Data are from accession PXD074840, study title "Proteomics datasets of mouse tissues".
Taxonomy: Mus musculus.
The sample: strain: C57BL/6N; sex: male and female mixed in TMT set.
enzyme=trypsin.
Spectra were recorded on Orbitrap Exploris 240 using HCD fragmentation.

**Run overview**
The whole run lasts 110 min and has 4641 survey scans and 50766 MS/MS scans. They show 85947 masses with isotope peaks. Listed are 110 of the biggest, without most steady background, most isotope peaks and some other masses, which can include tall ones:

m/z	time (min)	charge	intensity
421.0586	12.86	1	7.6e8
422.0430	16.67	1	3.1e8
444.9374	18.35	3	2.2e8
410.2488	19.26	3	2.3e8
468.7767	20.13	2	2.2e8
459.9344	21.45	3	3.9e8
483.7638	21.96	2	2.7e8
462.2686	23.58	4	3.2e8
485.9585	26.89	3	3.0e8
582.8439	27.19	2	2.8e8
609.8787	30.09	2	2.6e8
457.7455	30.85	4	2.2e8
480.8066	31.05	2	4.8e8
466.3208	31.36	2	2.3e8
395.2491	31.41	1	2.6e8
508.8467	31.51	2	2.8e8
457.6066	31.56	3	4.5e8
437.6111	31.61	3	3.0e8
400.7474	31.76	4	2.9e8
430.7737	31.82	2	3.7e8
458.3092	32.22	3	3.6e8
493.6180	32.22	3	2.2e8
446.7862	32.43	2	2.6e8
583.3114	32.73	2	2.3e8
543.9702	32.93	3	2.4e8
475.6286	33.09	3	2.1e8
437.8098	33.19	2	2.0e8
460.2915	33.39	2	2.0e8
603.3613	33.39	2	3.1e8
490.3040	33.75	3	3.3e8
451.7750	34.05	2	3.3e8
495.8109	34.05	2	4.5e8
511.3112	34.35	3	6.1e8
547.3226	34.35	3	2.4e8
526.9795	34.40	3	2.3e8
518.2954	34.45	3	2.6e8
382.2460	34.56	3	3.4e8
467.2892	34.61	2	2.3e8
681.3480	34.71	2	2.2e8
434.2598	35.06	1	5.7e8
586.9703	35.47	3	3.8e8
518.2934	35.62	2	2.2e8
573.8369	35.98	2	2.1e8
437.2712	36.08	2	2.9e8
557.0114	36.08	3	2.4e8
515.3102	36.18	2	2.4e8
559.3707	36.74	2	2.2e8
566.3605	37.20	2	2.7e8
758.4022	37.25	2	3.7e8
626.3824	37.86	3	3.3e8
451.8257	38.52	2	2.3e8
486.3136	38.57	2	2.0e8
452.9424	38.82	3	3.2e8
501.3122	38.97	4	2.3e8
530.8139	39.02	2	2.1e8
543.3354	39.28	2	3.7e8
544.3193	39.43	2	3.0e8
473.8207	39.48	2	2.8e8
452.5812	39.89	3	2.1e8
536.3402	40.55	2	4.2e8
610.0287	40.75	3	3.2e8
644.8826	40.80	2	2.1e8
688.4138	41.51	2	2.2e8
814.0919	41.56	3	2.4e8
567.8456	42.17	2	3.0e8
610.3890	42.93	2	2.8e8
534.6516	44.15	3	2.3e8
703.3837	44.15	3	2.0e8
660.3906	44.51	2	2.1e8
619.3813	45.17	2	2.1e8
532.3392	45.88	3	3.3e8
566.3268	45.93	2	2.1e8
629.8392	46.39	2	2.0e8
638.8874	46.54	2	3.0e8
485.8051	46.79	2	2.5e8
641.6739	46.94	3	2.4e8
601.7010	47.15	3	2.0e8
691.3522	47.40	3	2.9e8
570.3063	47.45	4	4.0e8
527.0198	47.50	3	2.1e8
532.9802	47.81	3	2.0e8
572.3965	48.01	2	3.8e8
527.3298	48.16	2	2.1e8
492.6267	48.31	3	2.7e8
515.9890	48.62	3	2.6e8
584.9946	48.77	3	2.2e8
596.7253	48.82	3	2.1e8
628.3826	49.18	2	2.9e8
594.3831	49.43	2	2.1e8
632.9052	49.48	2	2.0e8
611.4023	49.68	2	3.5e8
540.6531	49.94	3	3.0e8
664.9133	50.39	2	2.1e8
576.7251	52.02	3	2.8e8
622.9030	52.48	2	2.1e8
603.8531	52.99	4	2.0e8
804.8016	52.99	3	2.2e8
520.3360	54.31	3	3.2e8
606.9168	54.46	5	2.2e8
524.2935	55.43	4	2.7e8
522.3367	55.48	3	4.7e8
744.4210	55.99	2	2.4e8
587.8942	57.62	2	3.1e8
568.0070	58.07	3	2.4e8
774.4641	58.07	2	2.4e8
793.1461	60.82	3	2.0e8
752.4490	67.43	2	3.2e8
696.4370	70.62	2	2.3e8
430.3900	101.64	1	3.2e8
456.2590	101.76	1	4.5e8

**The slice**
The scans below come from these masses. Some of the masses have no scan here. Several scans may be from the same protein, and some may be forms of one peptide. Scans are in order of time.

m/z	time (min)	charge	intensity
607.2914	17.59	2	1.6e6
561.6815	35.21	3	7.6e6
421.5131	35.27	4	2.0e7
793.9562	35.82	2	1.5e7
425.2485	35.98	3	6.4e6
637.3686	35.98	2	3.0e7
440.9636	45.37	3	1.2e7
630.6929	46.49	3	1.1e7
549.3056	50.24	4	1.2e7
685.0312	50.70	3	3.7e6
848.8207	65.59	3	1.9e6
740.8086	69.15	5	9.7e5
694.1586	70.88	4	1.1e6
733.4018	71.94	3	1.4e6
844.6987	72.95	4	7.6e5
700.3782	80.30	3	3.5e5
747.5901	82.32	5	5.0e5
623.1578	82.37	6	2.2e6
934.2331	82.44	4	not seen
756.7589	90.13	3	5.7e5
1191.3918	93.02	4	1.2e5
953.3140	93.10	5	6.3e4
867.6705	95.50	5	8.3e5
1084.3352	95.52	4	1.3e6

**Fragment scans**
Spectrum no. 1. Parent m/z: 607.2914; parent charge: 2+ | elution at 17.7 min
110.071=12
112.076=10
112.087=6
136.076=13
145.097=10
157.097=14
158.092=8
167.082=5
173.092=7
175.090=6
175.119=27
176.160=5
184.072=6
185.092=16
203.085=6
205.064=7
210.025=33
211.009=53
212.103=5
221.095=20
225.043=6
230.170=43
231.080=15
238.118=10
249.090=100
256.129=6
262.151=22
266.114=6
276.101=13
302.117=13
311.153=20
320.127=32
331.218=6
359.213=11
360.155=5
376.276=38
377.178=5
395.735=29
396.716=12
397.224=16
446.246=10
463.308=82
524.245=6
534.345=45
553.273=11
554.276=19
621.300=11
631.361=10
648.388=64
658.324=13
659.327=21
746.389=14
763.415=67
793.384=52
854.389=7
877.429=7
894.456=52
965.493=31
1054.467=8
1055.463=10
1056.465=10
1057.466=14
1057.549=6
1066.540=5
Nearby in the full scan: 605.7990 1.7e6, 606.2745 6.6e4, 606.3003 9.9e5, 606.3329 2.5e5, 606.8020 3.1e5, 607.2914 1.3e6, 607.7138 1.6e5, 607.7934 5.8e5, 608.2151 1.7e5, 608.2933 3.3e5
Candidate peptides:
1. M(ox)TAMDNASK(tmt)	high
Peak assignments: 376.276 (y1 +K(tmt)) | 463.308 (y2 +S) | 534.345 (y3 +A) | 648.388 (y4 +N) | 763.415 (y5 +D) | 894.456 (y6 +M) | 965.493 (y7 +A) | 1066.540 (y8 +T) | 249.090 (b2 +M(ox)T) | 320.127 (b3 +A) | 631.361 (y4-NH3) | 746.389 (y5-NH3) | 877.429 (y6-NH3) | 185.092 (b2-CH4SO) | 231.080 (b2-H2O) | 256.129 (b3-CH4SO) | 302.117 (b3-H2O) | 221.095 (a2) | 145.097 (internal-TA-CO) | 173.092 (internal-TA) | 175.090 (internal-AM-CO) | 203.085 (internal-AM) | 230.170 (cleaved tag)

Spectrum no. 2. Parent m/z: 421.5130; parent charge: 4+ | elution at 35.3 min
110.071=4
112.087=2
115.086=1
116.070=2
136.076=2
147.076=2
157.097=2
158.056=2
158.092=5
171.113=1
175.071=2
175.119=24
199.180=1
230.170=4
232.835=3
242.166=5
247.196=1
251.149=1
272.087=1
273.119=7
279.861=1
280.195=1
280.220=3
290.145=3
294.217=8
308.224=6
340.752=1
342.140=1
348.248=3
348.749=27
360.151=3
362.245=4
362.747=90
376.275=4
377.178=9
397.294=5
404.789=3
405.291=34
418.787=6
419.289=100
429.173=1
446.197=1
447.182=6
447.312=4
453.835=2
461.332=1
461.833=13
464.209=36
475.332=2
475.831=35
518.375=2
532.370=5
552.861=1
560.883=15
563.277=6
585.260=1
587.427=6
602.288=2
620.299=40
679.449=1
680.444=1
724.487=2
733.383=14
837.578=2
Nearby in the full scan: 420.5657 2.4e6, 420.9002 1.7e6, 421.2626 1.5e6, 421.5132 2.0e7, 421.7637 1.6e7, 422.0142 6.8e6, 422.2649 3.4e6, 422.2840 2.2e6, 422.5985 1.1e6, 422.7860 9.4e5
Candidate peptides:
1. (tmt)-K(tmt)HLIIGVSSDR	high
Peak assignments: 175.119 (y1 +R) | 290.145 (y2 +D) | 377.178 (y3 +S) | 464.209 (y4 +S) | 563.277 (y5 +V) | 620.299 (y6 +G) | 733.383 (y7 +I) | 587.427 (b1 +(tmt)-K(tmt)) | 294.217 (b1²⁺) | 724.487 (b2 +H) | 362.747 (b2²⁺) | 242.166 (b2³⁺) | 419.289 (b3²⁺ +L) | 279.861 (b3³⁺) | 475.831 (b4²⁺ +I) | 532.370 (b5²⁺ +I) | 560.883 (b6²⁺ +G) | 158.092 (y1-NH3) | 273.119 (y2-NH3) | 360.151 (y3-NH3) | 446.197 (y4-H2O) | 447.182 (y4-NH3) | 602.288 (y6-H2O) | 147.076 (internal-SS-CO) | 157.097 (internal-GV) | 171.113 (internal-IG) | 175.071 (internal-SS) | 251.149 (internal-HL) | 110.071 (immonium H) | 112.087 (immonium R-NH3) | 230.170 (cleaved tag) | 280.195 (b3³⁺ M+1)

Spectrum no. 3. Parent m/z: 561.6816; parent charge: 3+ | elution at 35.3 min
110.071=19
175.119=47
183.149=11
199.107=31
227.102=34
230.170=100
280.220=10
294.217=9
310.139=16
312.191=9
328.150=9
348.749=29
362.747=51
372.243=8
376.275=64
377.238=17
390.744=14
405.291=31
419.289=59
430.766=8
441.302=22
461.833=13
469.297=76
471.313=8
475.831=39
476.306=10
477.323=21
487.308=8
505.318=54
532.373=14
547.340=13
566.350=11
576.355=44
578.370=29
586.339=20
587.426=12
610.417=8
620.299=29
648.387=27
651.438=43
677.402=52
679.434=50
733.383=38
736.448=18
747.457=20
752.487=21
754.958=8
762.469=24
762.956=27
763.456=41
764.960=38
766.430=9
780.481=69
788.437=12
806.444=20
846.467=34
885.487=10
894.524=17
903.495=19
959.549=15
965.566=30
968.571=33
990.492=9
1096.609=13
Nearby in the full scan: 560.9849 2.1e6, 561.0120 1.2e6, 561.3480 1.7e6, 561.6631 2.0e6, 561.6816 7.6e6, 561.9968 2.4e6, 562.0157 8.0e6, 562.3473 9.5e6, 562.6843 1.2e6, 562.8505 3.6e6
The same neutral mass as scan 2, in a different charge state and at about the same time. Recurring here: that scan's b1²⁺, b2²⁺, b3²⁺, b4²⁺, b5²⁺, y1, y6 and y7.
Candidate peptides:
1. (tmt)-K(tmt)HLIIGVSSDR	high
Peak assignments: 175.119 (y1 +R) | 620.299 (y6) | 733.383 (y7 +I) | 846.467 (y8 +I) | 959.549 (y9 +L) | 1096.609 (y10 +H) | 587.426 (b1 +(tmt)-K(tmt)) | 294.217 (b1²⁺) | 362.747 (b2²⁺ +H) | 419.289 (b3²⁺ +L) | 475.831 (b4²⁺ +I) | 532.373 (b5²⁺ +I) | 610.417 (b7²⁺ +GV) | 754.958 (b10²⁺ +SSD) | 110.071 (immonium H) | 230.170 (cleaved tag)

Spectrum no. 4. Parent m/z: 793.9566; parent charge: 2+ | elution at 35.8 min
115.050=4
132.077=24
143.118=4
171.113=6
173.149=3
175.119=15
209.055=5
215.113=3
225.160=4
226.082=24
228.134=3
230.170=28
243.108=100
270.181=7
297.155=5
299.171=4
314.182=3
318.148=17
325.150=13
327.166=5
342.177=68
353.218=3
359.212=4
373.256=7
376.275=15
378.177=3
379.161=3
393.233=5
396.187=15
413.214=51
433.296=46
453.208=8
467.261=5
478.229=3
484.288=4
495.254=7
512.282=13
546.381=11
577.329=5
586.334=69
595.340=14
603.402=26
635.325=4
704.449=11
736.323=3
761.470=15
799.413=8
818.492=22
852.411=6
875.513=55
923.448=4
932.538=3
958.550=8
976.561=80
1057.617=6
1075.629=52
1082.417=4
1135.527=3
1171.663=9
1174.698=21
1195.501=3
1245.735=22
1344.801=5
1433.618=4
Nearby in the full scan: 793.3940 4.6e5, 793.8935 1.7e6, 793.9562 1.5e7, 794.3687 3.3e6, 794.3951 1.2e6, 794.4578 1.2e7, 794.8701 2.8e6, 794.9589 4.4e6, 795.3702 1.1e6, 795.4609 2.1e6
Candidate peptides: unassigned
A peptide near this m/z would explain some peaks: (tmt)-YIC(cam)GEAPDYDR/2 at m/z 794.37, with 175.119 (y1) | 453.208 (y3) | 736.323 (y6) | 852.411 (b5) | 923.448 (b6) | 1082.417 (y9) | 1135.527 (b8) | 1195.501 (y10)

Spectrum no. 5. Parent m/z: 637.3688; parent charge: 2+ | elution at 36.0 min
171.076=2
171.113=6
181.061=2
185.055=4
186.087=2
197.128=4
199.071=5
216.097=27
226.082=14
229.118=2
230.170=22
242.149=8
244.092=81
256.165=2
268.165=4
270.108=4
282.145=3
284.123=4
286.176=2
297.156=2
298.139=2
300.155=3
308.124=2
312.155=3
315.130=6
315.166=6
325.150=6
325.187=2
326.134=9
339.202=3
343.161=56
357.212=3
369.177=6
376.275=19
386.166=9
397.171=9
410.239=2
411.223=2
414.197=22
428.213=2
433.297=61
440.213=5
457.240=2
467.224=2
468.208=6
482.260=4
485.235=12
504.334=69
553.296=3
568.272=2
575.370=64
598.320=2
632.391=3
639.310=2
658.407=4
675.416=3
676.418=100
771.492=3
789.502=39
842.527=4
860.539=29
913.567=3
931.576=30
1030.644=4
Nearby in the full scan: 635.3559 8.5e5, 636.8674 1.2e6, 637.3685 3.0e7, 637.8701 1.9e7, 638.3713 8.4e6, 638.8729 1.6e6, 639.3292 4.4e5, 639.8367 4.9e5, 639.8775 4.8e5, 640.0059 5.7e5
Candidate peptides:
1. NEVAALTAAGK(tmt)	high
Peak assignments: 376.275 (y1 +K(tmt)) | 433.297 (y2 +G) | 504.334 (y3 +A) | 575.370 (y4 +A) | 676.418 (y5 +T) | 789.502 (y6 +L) | 860.539 (y7 +A) | 931.576 (y8 +A) | 1030.644 (y9 +V) | 244.092 (b2 +NE) | 343.161 (b3 +V) | 414.197 (b4 +A) | 485.235 (b5 +A) | 598.320 (b6 +L) | 658.407 (y5-H2O) | 771.492 (y6-H2O) | 842.527 (y7-H2O) | 913.567 (y8-H2O) | 226.082 (b2-H2O) | 325.150 (b3-H2O) | 326.134 (b3-NH3) | 397.171 (b4-NH3) | 467.224 (b5-H2O) | 468.208 (b5-NH3) | 216.097 (a2) | 315.166 (a3) | 457.240 (a5) | 171.113 (internal-VA) | 229.118 (internal-EV) | 242.149 (internal-VAA) | 256.165 (internal-AAL) | 268.165 (internal-ALT-H2O) | 282.145 (internal-EVA-H2O) | 286.176 (internal-ALT) | 300.155 (internal-EVA) | 357.212 (internal-AALT) | 230.170 (cleaved tag)

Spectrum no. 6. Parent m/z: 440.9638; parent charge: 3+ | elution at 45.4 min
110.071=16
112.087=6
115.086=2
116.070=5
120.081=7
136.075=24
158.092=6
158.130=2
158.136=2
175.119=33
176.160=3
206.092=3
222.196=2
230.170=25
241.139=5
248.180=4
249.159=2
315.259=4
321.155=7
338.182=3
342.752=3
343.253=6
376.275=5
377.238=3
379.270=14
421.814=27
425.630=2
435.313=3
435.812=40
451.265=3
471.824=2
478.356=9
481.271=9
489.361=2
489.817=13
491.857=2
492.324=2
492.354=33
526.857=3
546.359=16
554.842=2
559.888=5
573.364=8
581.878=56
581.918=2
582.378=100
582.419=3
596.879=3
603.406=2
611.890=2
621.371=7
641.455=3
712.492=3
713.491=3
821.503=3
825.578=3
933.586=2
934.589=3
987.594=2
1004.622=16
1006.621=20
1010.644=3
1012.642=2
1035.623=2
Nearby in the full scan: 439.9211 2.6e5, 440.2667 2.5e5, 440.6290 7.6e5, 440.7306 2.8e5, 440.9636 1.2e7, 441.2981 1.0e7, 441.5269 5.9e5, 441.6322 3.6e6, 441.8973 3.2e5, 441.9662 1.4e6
Candidate peptides:
1. (tmt)-IK(tmt)GILYR	high
Peak assignments: 175.119 (y1 +R) | 338.182 (y2 +Y) | 451.265 (y3 +L) | 621.371 (y5 +GI) | 489.817 (y6²⁺ +K(tmt)) | 343.253 (b1 +(tmt)-I) | 379.270 (b3²⁺ +K(tmt)G) | 435.812 (b4²⁺ +I) | 492.354 (b5²⁺ +L) | 158.092 (y1-NH3) | 321.155 (y2-NH3) | 315.259 (a1) | 641.455 (internal-K(tmt)GIL) | 112.087 (immonium R-NH3) | 136.075 (immonium Y) | 230.170 (cleaved tag)

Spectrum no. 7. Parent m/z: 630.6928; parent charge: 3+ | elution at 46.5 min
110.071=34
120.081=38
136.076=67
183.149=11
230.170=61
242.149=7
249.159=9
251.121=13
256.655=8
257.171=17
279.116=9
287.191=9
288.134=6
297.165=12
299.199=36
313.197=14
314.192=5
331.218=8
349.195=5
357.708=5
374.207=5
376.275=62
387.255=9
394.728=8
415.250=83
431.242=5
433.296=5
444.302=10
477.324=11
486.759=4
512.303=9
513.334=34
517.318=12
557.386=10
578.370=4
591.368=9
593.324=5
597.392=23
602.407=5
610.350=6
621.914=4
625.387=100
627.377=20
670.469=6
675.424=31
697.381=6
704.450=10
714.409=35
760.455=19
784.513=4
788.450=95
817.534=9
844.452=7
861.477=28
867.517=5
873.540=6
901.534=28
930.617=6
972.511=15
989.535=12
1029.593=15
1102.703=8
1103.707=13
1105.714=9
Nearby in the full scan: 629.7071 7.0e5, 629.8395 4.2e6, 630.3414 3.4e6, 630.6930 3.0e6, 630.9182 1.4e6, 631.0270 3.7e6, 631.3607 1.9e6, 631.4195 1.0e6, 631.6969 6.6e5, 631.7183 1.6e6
Candidate peptides:
1. (tmt)-GQPIYIQFSNHK(tmt)	high
Peak assignments: 376.275 (y1 +K(tmt)) | 513.334 (y2 +H) | 257.171 (y2²⁺) | 627.377 (y3 +N) | 314.192 (y3²⁺) | 714.409 (y4 +S) | 357.708 (y4²⁺) | 861.477 (y5 +F) | 431.242 (y5²⁺) | 989.535 (y6 +Q) | 287.191 (b1 +(tmt)-G) | 415.250 (b2 +Q) | 512.303 (b3 +P) | 625.387 (b4 +I) | 788.450 (b5 +Y) | 901.534 (b6 +I) | 1029.593 (b7 +Q) | 610.350 (y3-NH3) | 697.381 (y4-NH3) | 349.195 (y4-NH3²⁺) | 844.452 (y5-NH3) | 972.511 (y6-NH3) | 486.759 (y6-NH3²⁺) | 387.255 (a2) | 597.392 (a4) | 760.455 (a5) | 873.540 (a6) | 242.149 (internal-IQ) | 374.207 (internal-PIY) | 110.071 (immonium H) | 120.081 (immonium F) | 136.076 (immonium Y) | 230.170 (cleaved tag)

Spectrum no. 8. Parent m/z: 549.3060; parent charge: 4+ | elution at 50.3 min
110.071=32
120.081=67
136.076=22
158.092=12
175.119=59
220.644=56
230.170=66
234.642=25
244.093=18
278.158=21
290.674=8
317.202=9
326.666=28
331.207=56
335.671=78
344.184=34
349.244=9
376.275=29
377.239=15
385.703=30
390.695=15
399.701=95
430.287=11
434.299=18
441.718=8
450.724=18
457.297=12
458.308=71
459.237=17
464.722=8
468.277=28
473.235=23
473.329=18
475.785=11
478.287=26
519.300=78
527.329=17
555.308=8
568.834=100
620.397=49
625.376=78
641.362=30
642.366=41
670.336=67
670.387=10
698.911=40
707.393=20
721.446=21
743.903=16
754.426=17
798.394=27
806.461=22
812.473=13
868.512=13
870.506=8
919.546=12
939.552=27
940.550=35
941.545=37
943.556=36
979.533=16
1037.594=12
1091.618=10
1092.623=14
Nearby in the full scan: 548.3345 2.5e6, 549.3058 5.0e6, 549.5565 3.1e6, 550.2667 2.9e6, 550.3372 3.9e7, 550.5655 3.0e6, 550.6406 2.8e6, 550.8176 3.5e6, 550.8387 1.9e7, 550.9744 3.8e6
Candidate peptides:
1. (tmt)-THSDQFLVSFK(tmt)DVGR	high
Peak assignments: 175.119 (y1 +R) | 331.207 (y3 +VG) | 475.785 (y6²⁺ +FK(tmt)D) | 1037.594 (y7 +S) | 519.300 (y7²⁺) | 568.834 (y8²⁺ +V) | 625.376 (y9²⁺ +L) | 698.911 (y10²⁺ +F) | 468.277 (b2 +(tmt)-TH) | 234.642 (b2²⁺) | 555.308 (b3 +S) | 278.158 (b3²⁺) | 670.336 (b4 +D) | 335.671 (b4²⁺) | 798.394 (b5 +Q) | 399.701 (b5²⁺) | 473.235 (b6²⁺ +F) | 158.092 (y1-NH3) | 754.426 (y11-NH3²⁺) | 326.666 (b4-H2O²⁺) | 390.695 (b5-H2O²⁺) | 464.722 (b6-NH3²⁺) | 244.093 (internal-DQ) | 707.393 (internal-SFK(tmt)D) | 110.071 (immonium H) | 120.081 (immonium F) | 230.170 (cleaved tag)

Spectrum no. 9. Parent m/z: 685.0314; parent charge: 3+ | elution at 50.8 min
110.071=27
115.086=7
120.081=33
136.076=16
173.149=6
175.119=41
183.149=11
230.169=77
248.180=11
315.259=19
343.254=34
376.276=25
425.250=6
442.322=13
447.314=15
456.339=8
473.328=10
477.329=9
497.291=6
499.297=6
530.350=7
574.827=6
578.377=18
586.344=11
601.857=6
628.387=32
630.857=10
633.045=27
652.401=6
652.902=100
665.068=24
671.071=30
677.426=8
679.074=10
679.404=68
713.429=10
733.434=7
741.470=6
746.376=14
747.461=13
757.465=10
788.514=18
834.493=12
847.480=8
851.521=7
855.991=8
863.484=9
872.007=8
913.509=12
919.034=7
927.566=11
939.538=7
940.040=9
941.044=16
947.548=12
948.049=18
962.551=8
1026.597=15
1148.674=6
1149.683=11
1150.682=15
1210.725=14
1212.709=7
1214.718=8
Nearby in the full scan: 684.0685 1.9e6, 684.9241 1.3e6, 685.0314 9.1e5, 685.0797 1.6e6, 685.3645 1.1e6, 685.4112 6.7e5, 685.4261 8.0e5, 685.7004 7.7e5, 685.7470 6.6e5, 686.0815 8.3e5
Candidate peptides:
1. (tmt)-IQDC(cam)FNEEPLTTK(tmt)	fairly high
Peak assignments: 376.276 (y1 +K(tmt)) | 477.329 (y2 +T) | 578.377 (y3 +T) | 788.514 (y5 +PL) | 343.254 (b1 +(tmt)-I) | 586.344 (b3 +QD) | 746.376 (b4 +C(cam)) | 315.259 (a1) | 120.081 (immonium F)

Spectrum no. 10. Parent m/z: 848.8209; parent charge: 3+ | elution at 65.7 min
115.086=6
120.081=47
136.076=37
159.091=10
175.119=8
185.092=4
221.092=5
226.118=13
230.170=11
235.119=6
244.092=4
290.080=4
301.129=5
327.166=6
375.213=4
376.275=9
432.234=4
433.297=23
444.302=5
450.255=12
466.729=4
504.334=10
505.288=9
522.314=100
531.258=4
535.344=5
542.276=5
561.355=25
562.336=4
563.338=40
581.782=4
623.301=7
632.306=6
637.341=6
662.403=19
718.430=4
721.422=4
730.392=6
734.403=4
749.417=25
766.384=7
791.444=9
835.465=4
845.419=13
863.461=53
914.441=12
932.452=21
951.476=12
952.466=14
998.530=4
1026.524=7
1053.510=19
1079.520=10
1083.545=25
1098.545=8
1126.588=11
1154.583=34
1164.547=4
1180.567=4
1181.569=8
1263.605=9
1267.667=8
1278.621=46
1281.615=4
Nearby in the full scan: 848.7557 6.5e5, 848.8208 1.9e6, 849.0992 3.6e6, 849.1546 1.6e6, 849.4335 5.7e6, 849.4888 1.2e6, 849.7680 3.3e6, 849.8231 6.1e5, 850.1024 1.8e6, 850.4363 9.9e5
Candidate peptides:
1. (tmt)-PAMPQGK(tmt)SATLFSRHTK(tmt)	very low
2. NEVAALTAAGK(tmt)EVMIVGVGEK(tmt)	very low
Peak assignments (first sequence): 376.275 (y1 +K(tmt)) | 835.465 (b12-H2O²⁺) | 120.081 (immonium F) | 230.170 (cleaved tag)

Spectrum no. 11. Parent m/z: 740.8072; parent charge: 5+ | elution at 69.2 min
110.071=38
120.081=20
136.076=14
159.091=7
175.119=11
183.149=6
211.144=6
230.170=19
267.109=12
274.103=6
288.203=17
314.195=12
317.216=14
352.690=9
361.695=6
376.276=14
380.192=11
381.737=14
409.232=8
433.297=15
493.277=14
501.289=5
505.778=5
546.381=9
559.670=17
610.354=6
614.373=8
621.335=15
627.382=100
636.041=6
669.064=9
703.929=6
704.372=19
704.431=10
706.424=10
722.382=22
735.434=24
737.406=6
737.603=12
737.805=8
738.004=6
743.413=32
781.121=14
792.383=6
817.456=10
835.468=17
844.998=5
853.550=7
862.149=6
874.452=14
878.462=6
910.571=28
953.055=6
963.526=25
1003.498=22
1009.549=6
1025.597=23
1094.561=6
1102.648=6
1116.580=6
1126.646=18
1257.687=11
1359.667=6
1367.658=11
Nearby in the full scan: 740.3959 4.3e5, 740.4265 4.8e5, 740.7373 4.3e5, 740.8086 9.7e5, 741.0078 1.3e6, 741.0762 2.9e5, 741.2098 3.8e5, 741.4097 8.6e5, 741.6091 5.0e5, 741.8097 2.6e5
Candidate peptides:
1. (tmt)-AAELEMELNEHSLVIDTLK(tmt)EVDETRK(tmt)	high
Peak assignments: 376.276 (y1 +K(tmt)) | 317.216 (y3²⁺ +TR) | 381.737 (y4²⁺ +E) | 559.670 (y10³⁺) | 953.055 (y12²⁺ +ID) | 706.424 (y14³⁺ +LV) | 1102.648 (y15²⁺ +S) | 735.434 (y15³⁺) | 781.121 (y16³⁺ +H) | 862.149 (y18³⁺ +NE) | 501.289 (b3 +(tmt)-AAE) | 614.373 (b4 +L) | 743.413 (b5 +E) | 874.452 (b6 +M) | 1003.498 (b7 +E) | 1116.580 (b8 +L) | 1359.667 (b10 +NE) | 792.383 (b12²⁺ +HS) | 737.406 (prec-NH3⁵⁺) | 110.071 (immonium H) | 230.170 (cleaved tag) | 737.603 (prec-NH3⁵⁺ M+1) | 737.805 (prec-NH3⁵⁺ M+2) | 738.004 (prec-NH3⁵⁺ M+3)

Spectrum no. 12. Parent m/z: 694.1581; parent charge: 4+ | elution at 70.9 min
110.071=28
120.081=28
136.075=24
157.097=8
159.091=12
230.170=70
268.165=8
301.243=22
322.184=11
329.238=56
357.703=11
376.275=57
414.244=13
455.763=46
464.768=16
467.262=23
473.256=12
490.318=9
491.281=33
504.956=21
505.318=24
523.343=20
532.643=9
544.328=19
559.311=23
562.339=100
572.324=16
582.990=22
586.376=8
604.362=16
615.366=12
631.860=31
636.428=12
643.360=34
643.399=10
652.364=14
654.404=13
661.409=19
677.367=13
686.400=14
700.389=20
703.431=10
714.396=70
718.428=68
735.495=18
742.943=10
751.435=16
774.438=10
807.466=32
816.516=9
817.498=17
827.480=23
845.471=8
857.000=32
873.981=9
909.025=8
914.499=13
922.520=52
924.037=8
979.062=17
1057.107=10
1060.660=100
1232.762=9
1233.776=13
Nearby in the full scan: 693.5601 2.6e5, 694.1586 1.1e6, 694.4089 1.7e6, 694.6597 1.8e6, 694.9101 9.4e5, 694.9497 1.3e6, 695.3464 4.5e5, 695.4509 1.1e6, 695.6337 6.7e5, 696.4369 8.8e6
Candidate peptides:
1. (tmt)-NEVAALTAAGK(tmt)EVMIVGVGEK(tmt)	high
Peak assignments: 376.275 (y1 +K(tmt)) | 505.318 (y2 +E) | 562.339 (y3 +G) | 661.409 (y4 +V) | 718.428 (y5 +G) | 817.498 (y6 +V) | 473.256 (b2 +(tmt)-NE) | 572.324 (b3 +V) | 643.360 (b4 +A) | 714.396 (b5 +A) | 827.480 (b6 +L) | 742.943 (b11²⁺) | 807.466 (b12²⁺ +E) | 857.000 (b13²⁺ +V) | 922.520 (b14²⁺ +M) | 979.062 (b15²⁺ +I) | 1057.107 (b17²⁺ +VG) | 643.399 (y4-H2O) | 544.328 (a3) | 615.366 (a4) | 686.400 (a5) | 157.097 (internal-VG) | 586.376 (internal-K(tmt)EV) | 230.170 (cleaved tag)
Probable second peptide in the scan: (tmt)-VPLDVIFK(tmt)/2 at m/z 694.95, with 523.343 (y2) | 636.428 (y3) | 654.404 (b4) | 735.495 (y4) | 1060.660 (y7)

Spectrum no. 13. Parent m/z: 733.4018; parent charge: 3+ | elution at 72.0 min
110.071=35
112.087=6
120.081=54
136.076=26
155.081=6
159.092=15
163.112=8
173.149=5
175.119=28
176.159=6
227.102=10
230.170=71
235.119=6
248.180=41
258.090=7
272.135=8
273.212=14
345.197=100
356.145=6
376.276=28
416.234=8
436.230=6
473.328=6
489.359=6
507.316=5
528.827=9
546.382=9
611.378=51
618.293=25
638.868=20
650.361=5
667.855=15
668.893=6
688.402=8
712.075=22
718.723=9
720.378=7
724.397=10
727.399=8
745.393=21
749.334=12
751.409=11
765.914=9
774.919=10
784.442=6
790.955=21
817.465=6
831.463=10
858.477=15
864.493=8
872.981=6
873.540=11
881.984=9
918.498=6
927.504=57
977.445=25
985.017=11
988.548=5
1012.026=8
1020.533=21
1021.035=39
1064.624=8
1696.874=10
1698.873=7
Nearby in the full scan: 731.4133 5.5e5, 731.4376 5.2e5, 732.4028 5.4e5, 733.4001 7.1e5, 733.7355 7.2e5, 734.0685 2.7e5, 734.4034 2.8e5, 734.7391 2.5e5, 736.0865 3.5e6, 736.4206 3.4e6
Candidate peptides:
1. (tmt)-N(deam)ASDMIDK(tmt)LTLTFNR	high
Peak assignments: 175.119 (y1 +R) | 436.230 (y3 +FN) | 650.361 (y5 +LT) | 751.409 (y6 +T) | 864.493 (y7 +L) | 611.378 (y8²⁺ +K(tmt)) | 668.893 (y9²⁺ +D) | 790.955 (y11²⁺ +MI) | 927.504 (y14²⁺ +ASD) | 345.197 (b1 +(tmt)-N(deam)) | 416.234 (b2 +A) | 618.293 (b4 +SD) | 749.334 (b5 +M) | 977.445 (b7 +ID) | 667.855 (b8²⁺ +K(tmt)) | 724.397 (b9²⁺ +L) | 774.919 (b10²⁺ +T) | 831.463 (b11²⁺ +L) | 881.984 (b12²⁺ +T) | 272.135 (y2-NH3) | 918.498 (y14-H2O²⁺) | 765.914 (b10-H2O²⁺) | 872.981 (b12-H2O²⁺) | 727.399 (prec-H2O³⁺) | 112.087 (immonium R-NH3) | 120.081 (immonium F) | 230.170 (cleaved tag)

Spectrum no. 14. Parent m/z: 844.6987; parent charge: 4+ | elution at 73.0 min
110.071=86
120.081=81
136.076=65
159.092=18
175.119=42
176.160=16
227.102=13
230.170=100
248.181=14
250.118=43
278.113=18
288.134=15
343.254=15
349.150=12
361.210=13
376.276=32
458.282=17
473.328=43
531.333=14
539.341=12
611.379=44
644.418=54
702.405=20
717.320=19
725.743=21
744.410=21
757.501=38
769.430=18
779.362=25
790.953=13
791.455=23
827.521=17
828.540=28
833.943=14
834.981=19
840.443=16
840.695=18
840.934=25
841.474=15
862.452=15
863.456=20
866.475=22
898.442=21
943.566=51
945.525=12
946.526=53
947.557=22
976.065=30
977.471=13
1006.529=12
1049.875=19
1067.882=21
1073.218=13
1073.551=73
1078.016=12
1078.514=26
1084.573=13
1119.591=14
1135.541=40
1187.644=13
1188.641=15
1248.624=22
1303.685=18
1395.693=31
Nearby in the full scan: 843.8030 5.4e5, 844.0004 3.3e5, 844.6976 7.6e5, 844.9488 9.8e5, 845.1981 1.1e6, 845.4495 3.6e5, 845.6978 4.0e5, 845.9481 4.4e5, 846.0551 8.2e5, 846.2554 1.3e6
Compared with scan 13, this peptide measures about 1177.58 Da heavier. The peaks in common include that scan's y1, y8²⁺ and y11²⁺.
Candidate peptides:
1. (tmt)-MTAMDNASK(tmt)NASDMIDK(tmt)LTLTFNR	fairly high
Peak assignments: 175.119 (y1 +R) | 611.379 (y8²⁺) | 790.953 (y11²⁺ +MID) | 866.475 (y19³⁺) | 361.210 (b1 +(tmt)-M) | 779.362 (b5) | 898.442 (b13²⁺) | 1078.016 (b16²⁺ +MID) | 1067.882 (b23³⁺) | 840.443 (prec-NH3⁴⁺) | 120.081 (immonium F) | 230.170 (cleaved tag) | 791.455 (y11²⁺ M+1) | 840.695 (prec-NH3⁴⁺ M+1) | 1078.514 (b16²⁺ M+1)

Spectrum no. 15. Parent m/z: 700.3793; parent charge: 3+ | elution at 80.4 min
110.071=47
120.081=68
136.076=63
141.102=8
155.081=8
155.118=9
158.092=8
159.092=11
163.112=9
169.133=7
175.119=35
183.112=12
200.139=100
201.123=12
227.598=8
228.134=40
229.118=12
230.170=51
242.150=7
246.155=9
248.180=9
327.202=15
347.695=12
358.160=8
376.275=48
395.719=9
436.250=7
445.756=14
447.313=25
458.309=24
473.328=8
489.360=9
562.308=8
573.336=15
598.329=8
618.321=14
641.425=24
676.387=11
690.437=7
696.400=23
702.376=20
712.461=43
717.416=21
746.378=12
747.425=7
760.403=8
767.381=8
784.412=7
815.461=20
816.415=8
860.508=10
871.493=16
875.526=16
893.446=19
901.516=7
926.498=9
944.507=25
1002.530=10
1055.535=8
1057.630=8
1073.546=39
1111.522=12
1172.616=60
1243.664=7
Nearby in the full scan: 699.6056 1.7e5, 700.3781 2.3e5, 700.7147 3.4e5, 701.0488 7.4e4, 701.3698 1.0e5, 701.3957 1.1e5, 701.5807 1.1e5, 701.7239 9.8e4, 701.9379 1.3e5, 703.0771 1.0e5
Candidate peptides:
1. (tmt)-LALNAYLSMFQATAAER	high
Peak assignments: 175.119 (y1 +R) | 618.321 (y6) | 746.378 (y7 +Q) | 893.446 (y8 +F) | 1111.522 (y10 +SM) | 641.425 (b4) | 712.461 (b5 +A) | 875.526 (b6 +Y) | 158.092 (y1-NH3) | 1057.630 (b8-H2O) | 120.081 (immonium F) | 136.076 (immonium Y) | 230.170 (cleaved tag)

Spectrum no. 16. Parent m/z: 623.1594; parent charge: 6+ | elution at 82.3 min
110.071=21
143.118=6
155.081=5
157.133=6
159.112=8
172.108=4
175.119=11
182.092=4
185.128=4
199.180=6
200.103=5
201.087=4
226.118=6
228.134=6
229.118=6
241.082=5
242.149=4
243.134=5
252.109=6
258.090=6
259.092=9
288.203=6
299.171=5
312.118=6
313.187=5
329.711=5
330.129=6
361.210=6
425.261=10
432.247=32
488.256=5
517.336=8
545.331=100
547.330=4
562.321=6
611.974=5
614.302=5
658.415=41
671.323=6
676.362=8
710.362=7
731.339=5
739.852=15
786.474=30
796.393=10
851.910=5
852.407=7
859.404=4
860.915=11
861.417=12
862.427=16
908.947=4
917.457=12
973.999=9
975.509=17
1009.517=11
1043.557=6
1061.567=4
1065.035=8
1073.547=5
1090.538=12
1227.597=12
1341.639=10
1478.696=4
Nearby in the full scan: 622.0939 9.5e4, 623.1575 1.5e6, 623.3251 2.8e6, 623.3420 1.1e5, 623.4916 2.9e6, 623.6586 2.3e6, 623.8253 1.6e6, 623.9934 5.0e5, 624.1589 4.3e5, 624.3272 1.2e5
Candidate peptides:
1. (tmt)-MALIQMGSVEEAVQALIELHNHDLGENHHLR	high
Peak assignments: 175.119 (y1 +R) | 288.203 (y2 +L) | 425.261 (y3 +H) | 562.321 (y4 +H) | 676.362 (y5 +N) | 862.427 (y7 +GE) | 975.509 (y8 +L) | 488.256 (y8²⁺) | 1090.538 (y9 +D) | 1227.597 (y10 +H) | 614.302 (y10²⁺) | 1341.639 (y11 +N) | 671.323 (y11²⁺) | 1478.696 (y12 +H) | 739.852 (y12²⁺) | 796.393 (y13²⁺ +L) | 860.915 (y14²⁺ +E) | 917.457 (y15²⁺ +I) | 611.974 (y15³⁺) | 973.999 (y16²⁺ +L) | 1009.517 (y17²⁺ +A) | 1073.547 (y18²⁺ +Q) | 361.210 (b1 +(tmt)-M) | 432.247 (b2 +A) | 545.331 (b3 +L) | 658.415 (b4 +I) | 786.474 (b5 +Q) | 1061.567 (b8 +MGS) | 731.339 (y12-NH3²⁺) | 851.910 (y14-H2O²⁺) | 852.407 (y14-NH3²⁺) | 908.947 (y15-NH3²⁺) | 1065.035 (y18-NH3²⁺) | 1043.557 (b8-H2O) | 517.336 (a3) | 157.133 (internal-AL-CO) | 172.108 (internal-QA-CO) | 185.128 (internal-AL) | 200.103 (internal-QA) | 201.087 (internal-EA) | 228.134 (internal-VQ) | 229.118 (internal-VE) | 241.082 (internal-EE-H2O) | 242.149 (internal-IQ) | 243.134 (internal-IE) | 252.109 (internal-HN) | 259.092 (internal-EE) | 299.171 (internal-AVQ) | 312.118 (internal-EEA-H2O) | 313.187 (internal-QAL) | 330.129 (internal-EEA) | 110.071 (immonium H) | 861.417 (y14²⁺ M+1)

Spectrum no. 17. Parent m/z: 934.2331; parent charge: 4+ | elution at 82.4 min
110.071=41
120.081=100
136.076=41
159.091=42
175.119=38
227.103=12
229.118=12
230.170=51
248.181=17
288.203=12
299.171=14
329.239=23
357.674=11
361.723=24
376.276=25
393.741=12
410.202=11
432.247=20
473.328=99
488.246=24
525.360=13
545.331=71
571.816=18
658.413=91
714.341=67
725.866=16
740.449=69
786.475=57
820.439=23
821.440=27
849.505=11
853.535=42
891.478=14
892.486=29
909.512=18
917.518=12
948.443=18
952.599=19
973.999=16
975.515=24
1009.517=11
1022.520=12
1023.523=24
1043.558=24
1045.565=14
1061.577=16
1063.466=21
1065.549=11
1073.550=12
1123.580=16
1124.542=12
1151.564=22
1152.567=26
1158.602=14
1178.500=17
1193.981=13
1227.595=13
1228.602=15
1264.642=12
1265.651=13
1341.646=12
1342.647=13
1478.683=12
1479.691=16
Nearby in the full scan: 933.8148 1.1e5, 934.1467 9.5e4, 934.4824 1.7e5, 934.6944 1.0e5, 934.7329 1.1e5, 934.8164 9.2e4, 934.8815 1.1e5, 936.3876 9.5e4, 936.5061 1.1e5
The same neutral mass as scan 16, at another charge and at about the same time. Recurring here: scan 16's y2, y8, y10, y11, y12, y16²⁺, y17²⁺ and y18²⁺.
Candidate peptides:
1. (tmt)-MALIQMGSVEEAVQALIELHNHDLGENHHLR	high
Peak assignments: 175.119 (y1 +R) | 288.203 (y2 +L) | 975.515 (y8) | 1227.595 (y10 +HD) | 1341.646 (y11 +N) | 1478.683 (y12 +H) | 973.999 (y16²⁺) | 1009.517 (y17²⁺ +A) | 1073.550 (y18²⁺ +Q) | 1158.602 (y20²⁺ +AV) | 432.247 (b2 +(tmt)-MA) | 545.331 (b3 +L) | 658.413 (b4 +I) | 786.475 (b5 +Q) | 917.518 (b6 +M) | 1061.577 (b8 +GS) | 1043.558 (b8-H2O) | 299.171 (internal-AVQ) | 110.071 (immonium H) | 230.170 (cleaved tag) | 1228.602 (y10 M+1) | 1342.647 (y11 M+1) | 1479.691 (y12 M+1)

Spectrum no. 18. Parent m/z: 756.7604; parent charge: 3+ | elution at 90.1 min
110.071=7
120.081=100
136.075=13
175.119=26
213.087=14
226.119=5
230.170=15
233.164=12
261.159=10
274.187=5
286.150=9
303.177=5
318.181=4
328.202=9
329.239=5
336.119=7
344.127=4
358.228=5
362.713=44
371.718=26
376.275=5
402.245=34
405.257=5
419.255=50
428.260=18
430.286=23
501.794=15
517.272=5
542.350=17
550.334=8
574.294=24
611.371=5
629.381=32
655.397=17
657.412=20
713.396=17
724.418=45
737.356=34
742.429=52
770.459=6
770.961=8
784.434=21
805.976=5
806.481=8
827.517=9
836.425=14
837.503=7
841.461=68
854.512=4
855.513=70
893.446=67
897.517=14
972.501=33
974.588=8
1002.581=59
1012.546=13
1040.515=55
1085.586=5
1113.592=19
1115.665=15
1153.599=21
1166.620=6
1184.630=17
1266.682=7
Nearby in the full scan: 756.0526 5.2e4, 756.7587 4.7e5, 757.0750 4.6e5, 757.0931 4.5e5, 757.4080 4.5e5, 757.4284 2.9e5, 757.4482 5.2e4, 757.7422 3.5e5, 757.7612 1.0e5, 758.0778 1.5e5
Candidate peptides:
1. (tmt)-VTPQSLFILFGVYGDVQR	high
Peak assignments: 175.119 (y1 +R) | 303.177 (y2 +Q) | 402.245 (y3 +V) | 517.272 (y4 +D) | 574.294 (y5 +G) | 737.356 (y6 +Y) | 836.425 (y7 +V) | 893.446 (y8 +G) | 1040.515 (y9 +F) | 1153.599 (y10 +L) | 1266.682 (y11 +I) | 329.239 (b1 +(tmt)-V) | 430.286 (b2 +T) | 655.397 (b4 +PQ) | 742.429 (b5 +S) | 855.513 (b6 +L) | 1002.581 (b7 +F) | 1115.665 (b8 +I) | 286.150 (y2-NH3) | 724.418 (b5-H2O) | 837.503 (b6-H2O) | 827.517 (a6) | 974.588 (a7) | 226.119 (internal-PQ) | 233.164 (internal-LF-CO) | 261.159 (internal-LF) | 318.181 (internal-LFG) | 336.119 (internal-YGD) | 120.081 (immonium F) | 136.075 (immonium Y) | 230.170 (cleaved tag)
Probable second peptide in the scan: (tmt)-QALSPDMLATDLAYYLVR/3 at m/z 757.08, with 274.187 (y2) | 542.350 (b3) | 550.334 (y4) | 629.381 (b4) | 713.396 (y5) | 784.434 (y6) | 841.461 (b6) | 897.517 (y7) | 972.501 (b7) | 1012.546 (y8) | 1085.586 (b8) | 1113.592 (y9) | 1184.630 (y10)

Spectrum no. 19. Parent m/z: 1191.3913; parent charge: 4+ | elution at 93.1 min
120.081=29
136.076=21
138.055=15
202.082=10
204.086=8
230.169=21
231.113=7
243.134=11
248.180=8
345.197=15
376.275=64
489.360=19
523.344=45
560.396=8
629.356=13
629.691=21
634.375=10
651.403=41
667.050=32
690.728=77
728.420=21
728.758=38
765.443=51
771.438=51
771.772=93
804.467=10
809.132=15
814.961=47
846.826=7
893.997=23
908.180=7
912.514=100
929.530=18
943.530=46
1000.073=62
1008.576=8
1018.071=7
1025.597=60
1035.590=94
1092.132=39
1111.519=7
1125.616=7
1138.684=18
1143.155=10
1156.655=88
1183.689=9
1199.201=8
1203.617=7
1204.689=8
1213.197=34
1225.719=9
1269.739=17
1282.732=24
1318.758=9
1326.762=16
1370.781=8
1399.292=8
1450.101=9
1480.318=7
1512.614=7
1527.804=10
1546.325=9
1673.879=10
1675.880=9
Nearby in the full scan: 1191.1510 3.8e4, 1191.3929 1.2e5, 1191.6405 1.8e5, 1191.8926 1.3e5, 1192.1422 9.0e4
Candidate peptides:
1. (tmt)-DVGRK(tmt)PPTFGDASVIALELLNSGYEFDEGSIIFNQFK(tmt) with an M+1 precursor	high
Peak assignments: 376.275 (y1 +K(tmt)) | 523.344 (y2 +F) | 651.403 (y3 +Q) | 765.443 (y4 +N) | 912.514 (y5 +F) | 1025.597 (y6 +I) | 1138.684 (y7 +I) | 1225.719 (y8 +S) | 1282.732 (y9 +G) | 1673.879 (y12 +FDE) | 345.197 (b1 +(tmt)-D) | 814.961 (b11²⁺) | 893.997 (b13²⁺ +AS) | 943.530 (b14²⁺ +V) | 629.356 (b14³⁺) | 1000.073 (b15²⁺ +I) | 667.050 (b15³⁺) | 1035.590 (b16²⁺ +A) | 690.728 (b16³⁺) | 1092.132 (b17²⁺ +L) | 728.420 (b17³⁺) | 1156.655 (b18²⁺ +E) | 771.438 (b18³⁺) | 1213.197 (b19²⁺ +L) | 809.132 (b19³⁺) | 1269.739 (b20²⁺ +L) | 846.826 (b20³⁺) | 1326.762 (b21²⁺ +N) | 1480.318 (b24²⁺ +SGY) | 1675.880 (b27²⁺ +EFD) | 634.375 (y3-NH3) | 1008.576 (y6-NH3) | 1204.689 (b19-NH3²⁺) | 202.082 (internal-NS) | 243.134 (internal-LE) | 120.081 (immonium F) | 136.076 (immonium Y) | 230.169 (cleaved tag) | 629.691 (b14³⁺ M+1) | 728.758 (b17³⁺ M+1) | 771.772 (b18³⁺ M+1)

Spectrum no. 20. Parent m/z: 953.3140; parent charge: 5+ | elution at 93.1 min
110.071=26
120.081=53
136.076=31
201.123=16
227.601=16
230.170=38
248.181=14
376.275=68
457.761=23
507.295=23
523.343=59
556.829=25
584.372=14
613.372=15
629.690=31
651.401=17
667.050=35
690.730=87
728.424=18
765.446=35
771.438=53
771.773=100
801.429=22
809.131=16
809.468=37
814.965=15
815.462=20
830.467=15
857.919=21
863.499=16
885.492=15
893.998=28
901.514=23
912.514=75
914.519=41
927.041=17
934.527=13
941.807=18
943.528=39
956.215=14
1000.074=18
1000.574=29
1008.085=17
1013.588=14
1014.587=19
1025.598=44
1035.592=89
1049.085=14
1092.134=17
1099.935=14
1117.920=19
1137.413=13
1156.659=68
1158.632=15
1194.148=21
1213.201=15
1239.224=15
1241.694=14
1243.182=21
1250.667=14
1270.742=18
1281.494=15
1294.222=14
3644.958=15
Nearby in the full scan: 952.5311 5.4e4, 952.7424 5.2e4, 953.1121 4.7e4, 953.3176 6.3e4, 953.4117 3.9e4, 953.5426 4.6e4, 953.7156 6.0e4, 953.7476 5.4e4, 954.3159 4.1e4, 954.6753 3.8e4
Candidate peptides:
1. (tmt)-DVGRK(tmt)PPTFGDASVIALELLNSGYEFDEGSIIFNQFK(tmt) with an M+1 precursor	fairly high
Peak assignments: 376.275 (y1 +K(tmt)) | 523.343 (y2 +F) | 651.401 (y3 +Q) | 765.446 (y4 +N) | 912.514 (y5 +F) | 1025.598 (y6 +I) | 814.965 (b11²⁺) | 893.998 (b13²⁺ +AS) | 943.528 (b14²⁺ +V) | 1000.074 (b15²⁺ +I) | 667.050 (b15³⁺) | 1035.592 (b16²⁺ +A) | 690.730 (b16³⁺) | 1092.134 (b17²⁺ +L) | 728.424 (b17³⁺) | 1156.659 (b18²⁺ +E) | 771.438 (b18³⁺) | 1213.201 (b19²⁺ +L) | 809.131 (b19³⁺) | 885.492 (b13-NH3²⁺) | 934.527 (b14-H2O²⁺) | 201.123 (internal-SI) | 120.081 (immonium F) | 136.076 (immonium Y) | 230.170 (cleaved tag) | 771.773 (b18³⁺ M+1) | 809.468 (b19³⁺ M+1) | 815.462 (b11²⁺ M+1) | 1000.574 (b15²⁺ M+1)

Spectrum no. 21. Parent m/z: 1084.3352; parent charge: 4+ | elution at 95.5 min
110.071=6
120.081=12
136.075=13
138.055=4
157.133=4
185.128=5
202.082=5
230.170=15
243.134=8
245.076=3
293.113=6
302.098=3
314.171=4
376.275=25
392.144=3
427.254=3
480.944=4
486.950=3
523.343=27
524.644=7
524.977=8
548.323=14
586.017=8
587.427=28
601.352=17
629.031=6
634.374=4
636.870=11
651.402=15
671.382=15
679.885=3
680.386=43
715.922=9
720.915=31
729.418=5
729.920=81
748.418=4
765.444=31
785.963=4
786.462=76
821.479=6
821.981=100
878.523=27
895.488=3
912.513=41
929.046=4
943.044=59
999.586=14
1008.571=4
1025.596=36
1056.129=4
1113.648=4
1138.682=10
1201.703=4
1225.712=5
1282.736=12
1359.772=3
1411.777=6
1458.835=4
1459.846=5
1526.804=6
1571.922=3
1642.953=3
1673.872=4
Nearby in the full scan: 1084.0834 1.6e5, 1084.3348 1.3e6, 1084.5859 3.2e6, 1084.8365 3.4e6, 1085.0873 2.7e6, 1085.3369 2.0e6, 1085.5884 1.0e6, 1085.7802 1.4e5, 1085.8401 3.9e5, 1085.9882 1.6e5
Candidate peptides:
1. (tmt)-K(tmt)PPTFGDASVIALELLNSGYEFDEGSIIFNQFK(tmt)	high
Peak assignments: 376.275 (y1 +K(tmt)) | 523.343 (y2 +F) | 651.402 (y3 +Q) | 765.444 (y4 +N) | 912.513 (y5 +F) | 1025.596 (y6 +I) | 1138.682 (y7 +I) | 1225.712 (y8 +S) | 1282.736 (y9 +G) | 1411.777 (y10 +E) | 1526.804 (y11 +D) | 1673.872 (y12 +F) | 587.427 (b1 +(tmt)-K(tmt)) | 1201.703 (b7) | 601.352 (b7²⁺) | 636.870 (b8²⁺ +A) | 1359.772 (b9 +S) | 680.386 (b9²⁺) | 1458.835 (b10 +V) | 729.920 (b10²⁺) | 1571.922 (b11 +I) | 786.462 (b11²⁺) | 1642.953 (b12 +A) | 821.981 (b12²⁺) | 878.523 (b13²⁺ +L) | 943.044 (b14²⁺ +E) | 999.586 (b15²⁺ +L) | 1056.129 (b16²⁺ +L) | 634.374 (y3-NH3) | 748.418 (y4-NH3) | 895.488 (y5-NH3) | 1008.571 (y6-NH3) | 671.382 (b9-H2O²⁺) | 720.915 (b10-H2O²⁺) | 157.133 (internal-IA-CO) | 185.128 (internal-IA) | 202.082 (internal-NS) | 243.134 (internal-LE) | 245.076 (internal-DE) | 293.113 (internal-YE) | 302.098 (internal-DEG) | 314.171 (internal-ALE) | 392.144 (internal-EFD) | 427.254 (internal-IALE) | 120.081 (immonium F) | 136.075 (immonium Y) | 230.170 (cleaved tag) | 1459.846 (b10 M+1)

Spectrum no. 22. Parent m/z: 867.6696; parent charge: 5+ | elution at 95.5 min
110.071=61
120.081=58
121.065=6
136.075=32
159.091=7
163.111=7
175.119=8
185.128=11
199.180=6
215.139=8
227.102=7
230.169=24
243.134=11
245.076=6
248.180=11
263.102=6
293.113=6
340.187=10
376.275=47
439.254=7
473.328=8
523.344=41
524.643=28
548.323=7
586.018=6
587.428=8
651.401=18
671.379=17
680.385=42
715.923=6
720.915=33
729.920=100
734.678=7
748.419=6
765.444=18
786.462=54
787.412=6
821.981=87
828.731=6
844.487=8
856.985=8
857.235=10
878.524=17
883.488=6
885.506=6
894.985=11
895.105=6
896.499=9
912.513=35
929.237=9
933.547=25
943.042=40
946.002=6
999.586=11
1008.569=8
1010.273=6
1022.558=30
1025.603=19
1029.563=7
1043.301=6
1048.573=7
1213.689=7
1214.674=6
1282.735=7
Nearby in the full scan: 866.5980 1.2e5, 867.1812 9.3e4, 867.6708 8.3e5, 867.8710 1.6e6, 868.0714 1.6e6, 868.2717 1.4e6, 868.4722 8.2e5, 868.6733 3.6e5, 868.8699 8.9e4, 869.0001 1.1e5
Same neutral mass as scan 21, at another charge and at about the same time. Recurring here: that scan's b15²⁺, y1, y2, y3, y4, y5, y6 and y9.
Candidate peptides:
1. (tmt)-K(tmt)PPTFGDASVIALELLNSGYEFDEGSIIFNQFK(tmt)	fairly high
Peak assignments: 376.275 (y1 +K(tmt)) | 523.344 (y2 +F) | 651.401 (y3 +Q) | 765.444 (y4 +N) | 912.513 (y5 +F) | 1025.603 (y6 +I) | 1282.735 (y9 +GSI) | 587.428 (b1 +(tmt)-K(tmt)) | 680.385 (b9²⁺) | 729.920 (b10²⁺ +V) | 786.462 (b11²⁺ +I) | 821.981 (b12²⁺ +A) | 878.524 (b13²⁺ +L) | 943.042 (b14²⁺ +E) | 999.586 (b15²⁺ +L) | 748.419 (y4-NH3) | 1008.569 (y6-NH3) | 671.379 (b9-H2O²⁺) | 720.915 (b10-H2O²⁺) | 185.128 (internal-IA) | 215.139 (internal-LE-CO) | 243.134 (internal-LE) | 245.076 (internal-DE) | 263.102 (internal-FD) | 293.113 (internal-YE) | 120.081 (immonium F) | 136.075 (immonium Y) | 230.169 (cleaved tag)

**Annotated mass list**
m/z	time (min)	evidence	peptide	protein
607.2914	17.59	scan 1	M(ox)TAMDNASK(tmt)	Atp5f1c
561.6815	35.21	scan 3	(tmt)-K(tmt)HLIIGVSSDR	Atp5f1c
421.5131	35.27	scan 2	(tmt)-K(tmt)HLIIGVSSDR	Atp5f1c
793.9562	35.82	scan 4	not assigned	-
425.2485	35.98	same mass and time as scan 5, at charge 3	NEVAALTAAGK(tmt)	Atp5f1c
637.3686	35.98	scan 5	NEVAALTAAGK(tmt)	Atp5f1c
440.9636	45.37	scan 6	(tmt)-IK(tmt)GILYR	Atp5f1c
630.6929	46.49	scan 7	(tmt)-GQPIYIQFSNHK(tmt)	Ptbp1
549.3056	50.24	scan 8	(tmt)-THSDQFLVSFK(tmt)DVGR	Atp5f1c
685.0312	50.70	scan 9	(tmt)-IQDC(cam)FNEEPLTTK(tmt)	Scgb2b27
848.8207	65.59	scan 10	(tmt)-PAMPQGK(tmt)SATLFSRHTK(tmt) (only a guess)	-
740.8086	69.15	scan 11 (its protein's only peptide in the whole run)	(tmt)-AAELEMELNEHSLVIDTLK(tmt)EVDETRK(tmt)	Pfdn2 (rests on one peptide)
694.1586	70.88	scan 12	(tmt)-NEVAALTAAGK(tmt)EVMIVGVGEK(tmt)	Atp5f1c
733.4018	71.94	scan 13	(tmt)-N(deam)ASDMIDK(tmt)LTLTFNR	Atp5f1c
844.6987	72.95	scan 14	(tmt)-MTAMDNASK(tmt)NASDMIDK(tmt)LTLTFNR	Atp5f1c
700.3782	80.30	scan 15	(tmt)-LALNAYLSMFQATAAER	Scgb2b27
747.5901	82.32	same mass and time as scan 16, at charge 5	(tmt)-MALIQMGSVEEAVQALIELHNHDLGENHHLR	Ptbp1
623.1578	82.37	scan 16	(tmt)-MALIQMGSVEEAVQALIELHNHDLGENHHLR	Ptbp1
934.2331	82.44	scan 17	(tmt)-MALIQMGSVEEAVQALIELHNHDLGENHHLR	Ptbp1
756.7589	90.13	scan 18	(tmt)-VTPQSLFILFGVYGDVQR	Ptbp1
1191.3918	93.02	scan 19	(tmt)-DVGRK(tmt)PPTFGDASVIALELLNSGYEFDEGSIIFNQFK(tmt) with an M+1 precursor	Atp5f1c
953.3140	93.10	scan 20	(tmt)-DVGRK(tmt)PPTFGDASVIALELLNSGYEFDEGSIIFNQFK(tmt) with an M+1 precursor	Atp5f1c
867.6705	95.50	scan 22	(tmt)-K(tmt)PPTFGDASVIALELLNSGYEFDEGSIIFNQFK(tmt)	Atp5f1c
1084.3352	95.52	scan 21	(tmt)-K(tmt)PPTFGDASVIALELLNSGYEFDEGSIIFNQFK(tmt)	Atp5f1c

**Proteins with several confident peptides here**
- Scans 1, 2, 3, 5, 6, 8, 12, 13, 14, 19, 20, 21 and 22: 10 peptides of ATP synthase F(1) complex subunit gamma, mitochondrial (Atp5f1c, Q91VR2). These scans cover residues 90-100, 116-191 and 254-277 of its 298 residues.
- Scans 7, 16, 17 and 18: 3 peptides of Polypyrimidine tract-binding protein 1 (Ptbp1, P17225). These scans cover residues 122-133, 373-390 and 517-547 of its 555 residues.
- Scans 9 and 15: 2 peptides of ABPBG27 (Scgb2b27, Q8R1E9). These scans cover residues 40-56 and 62-74 of its 112 residues.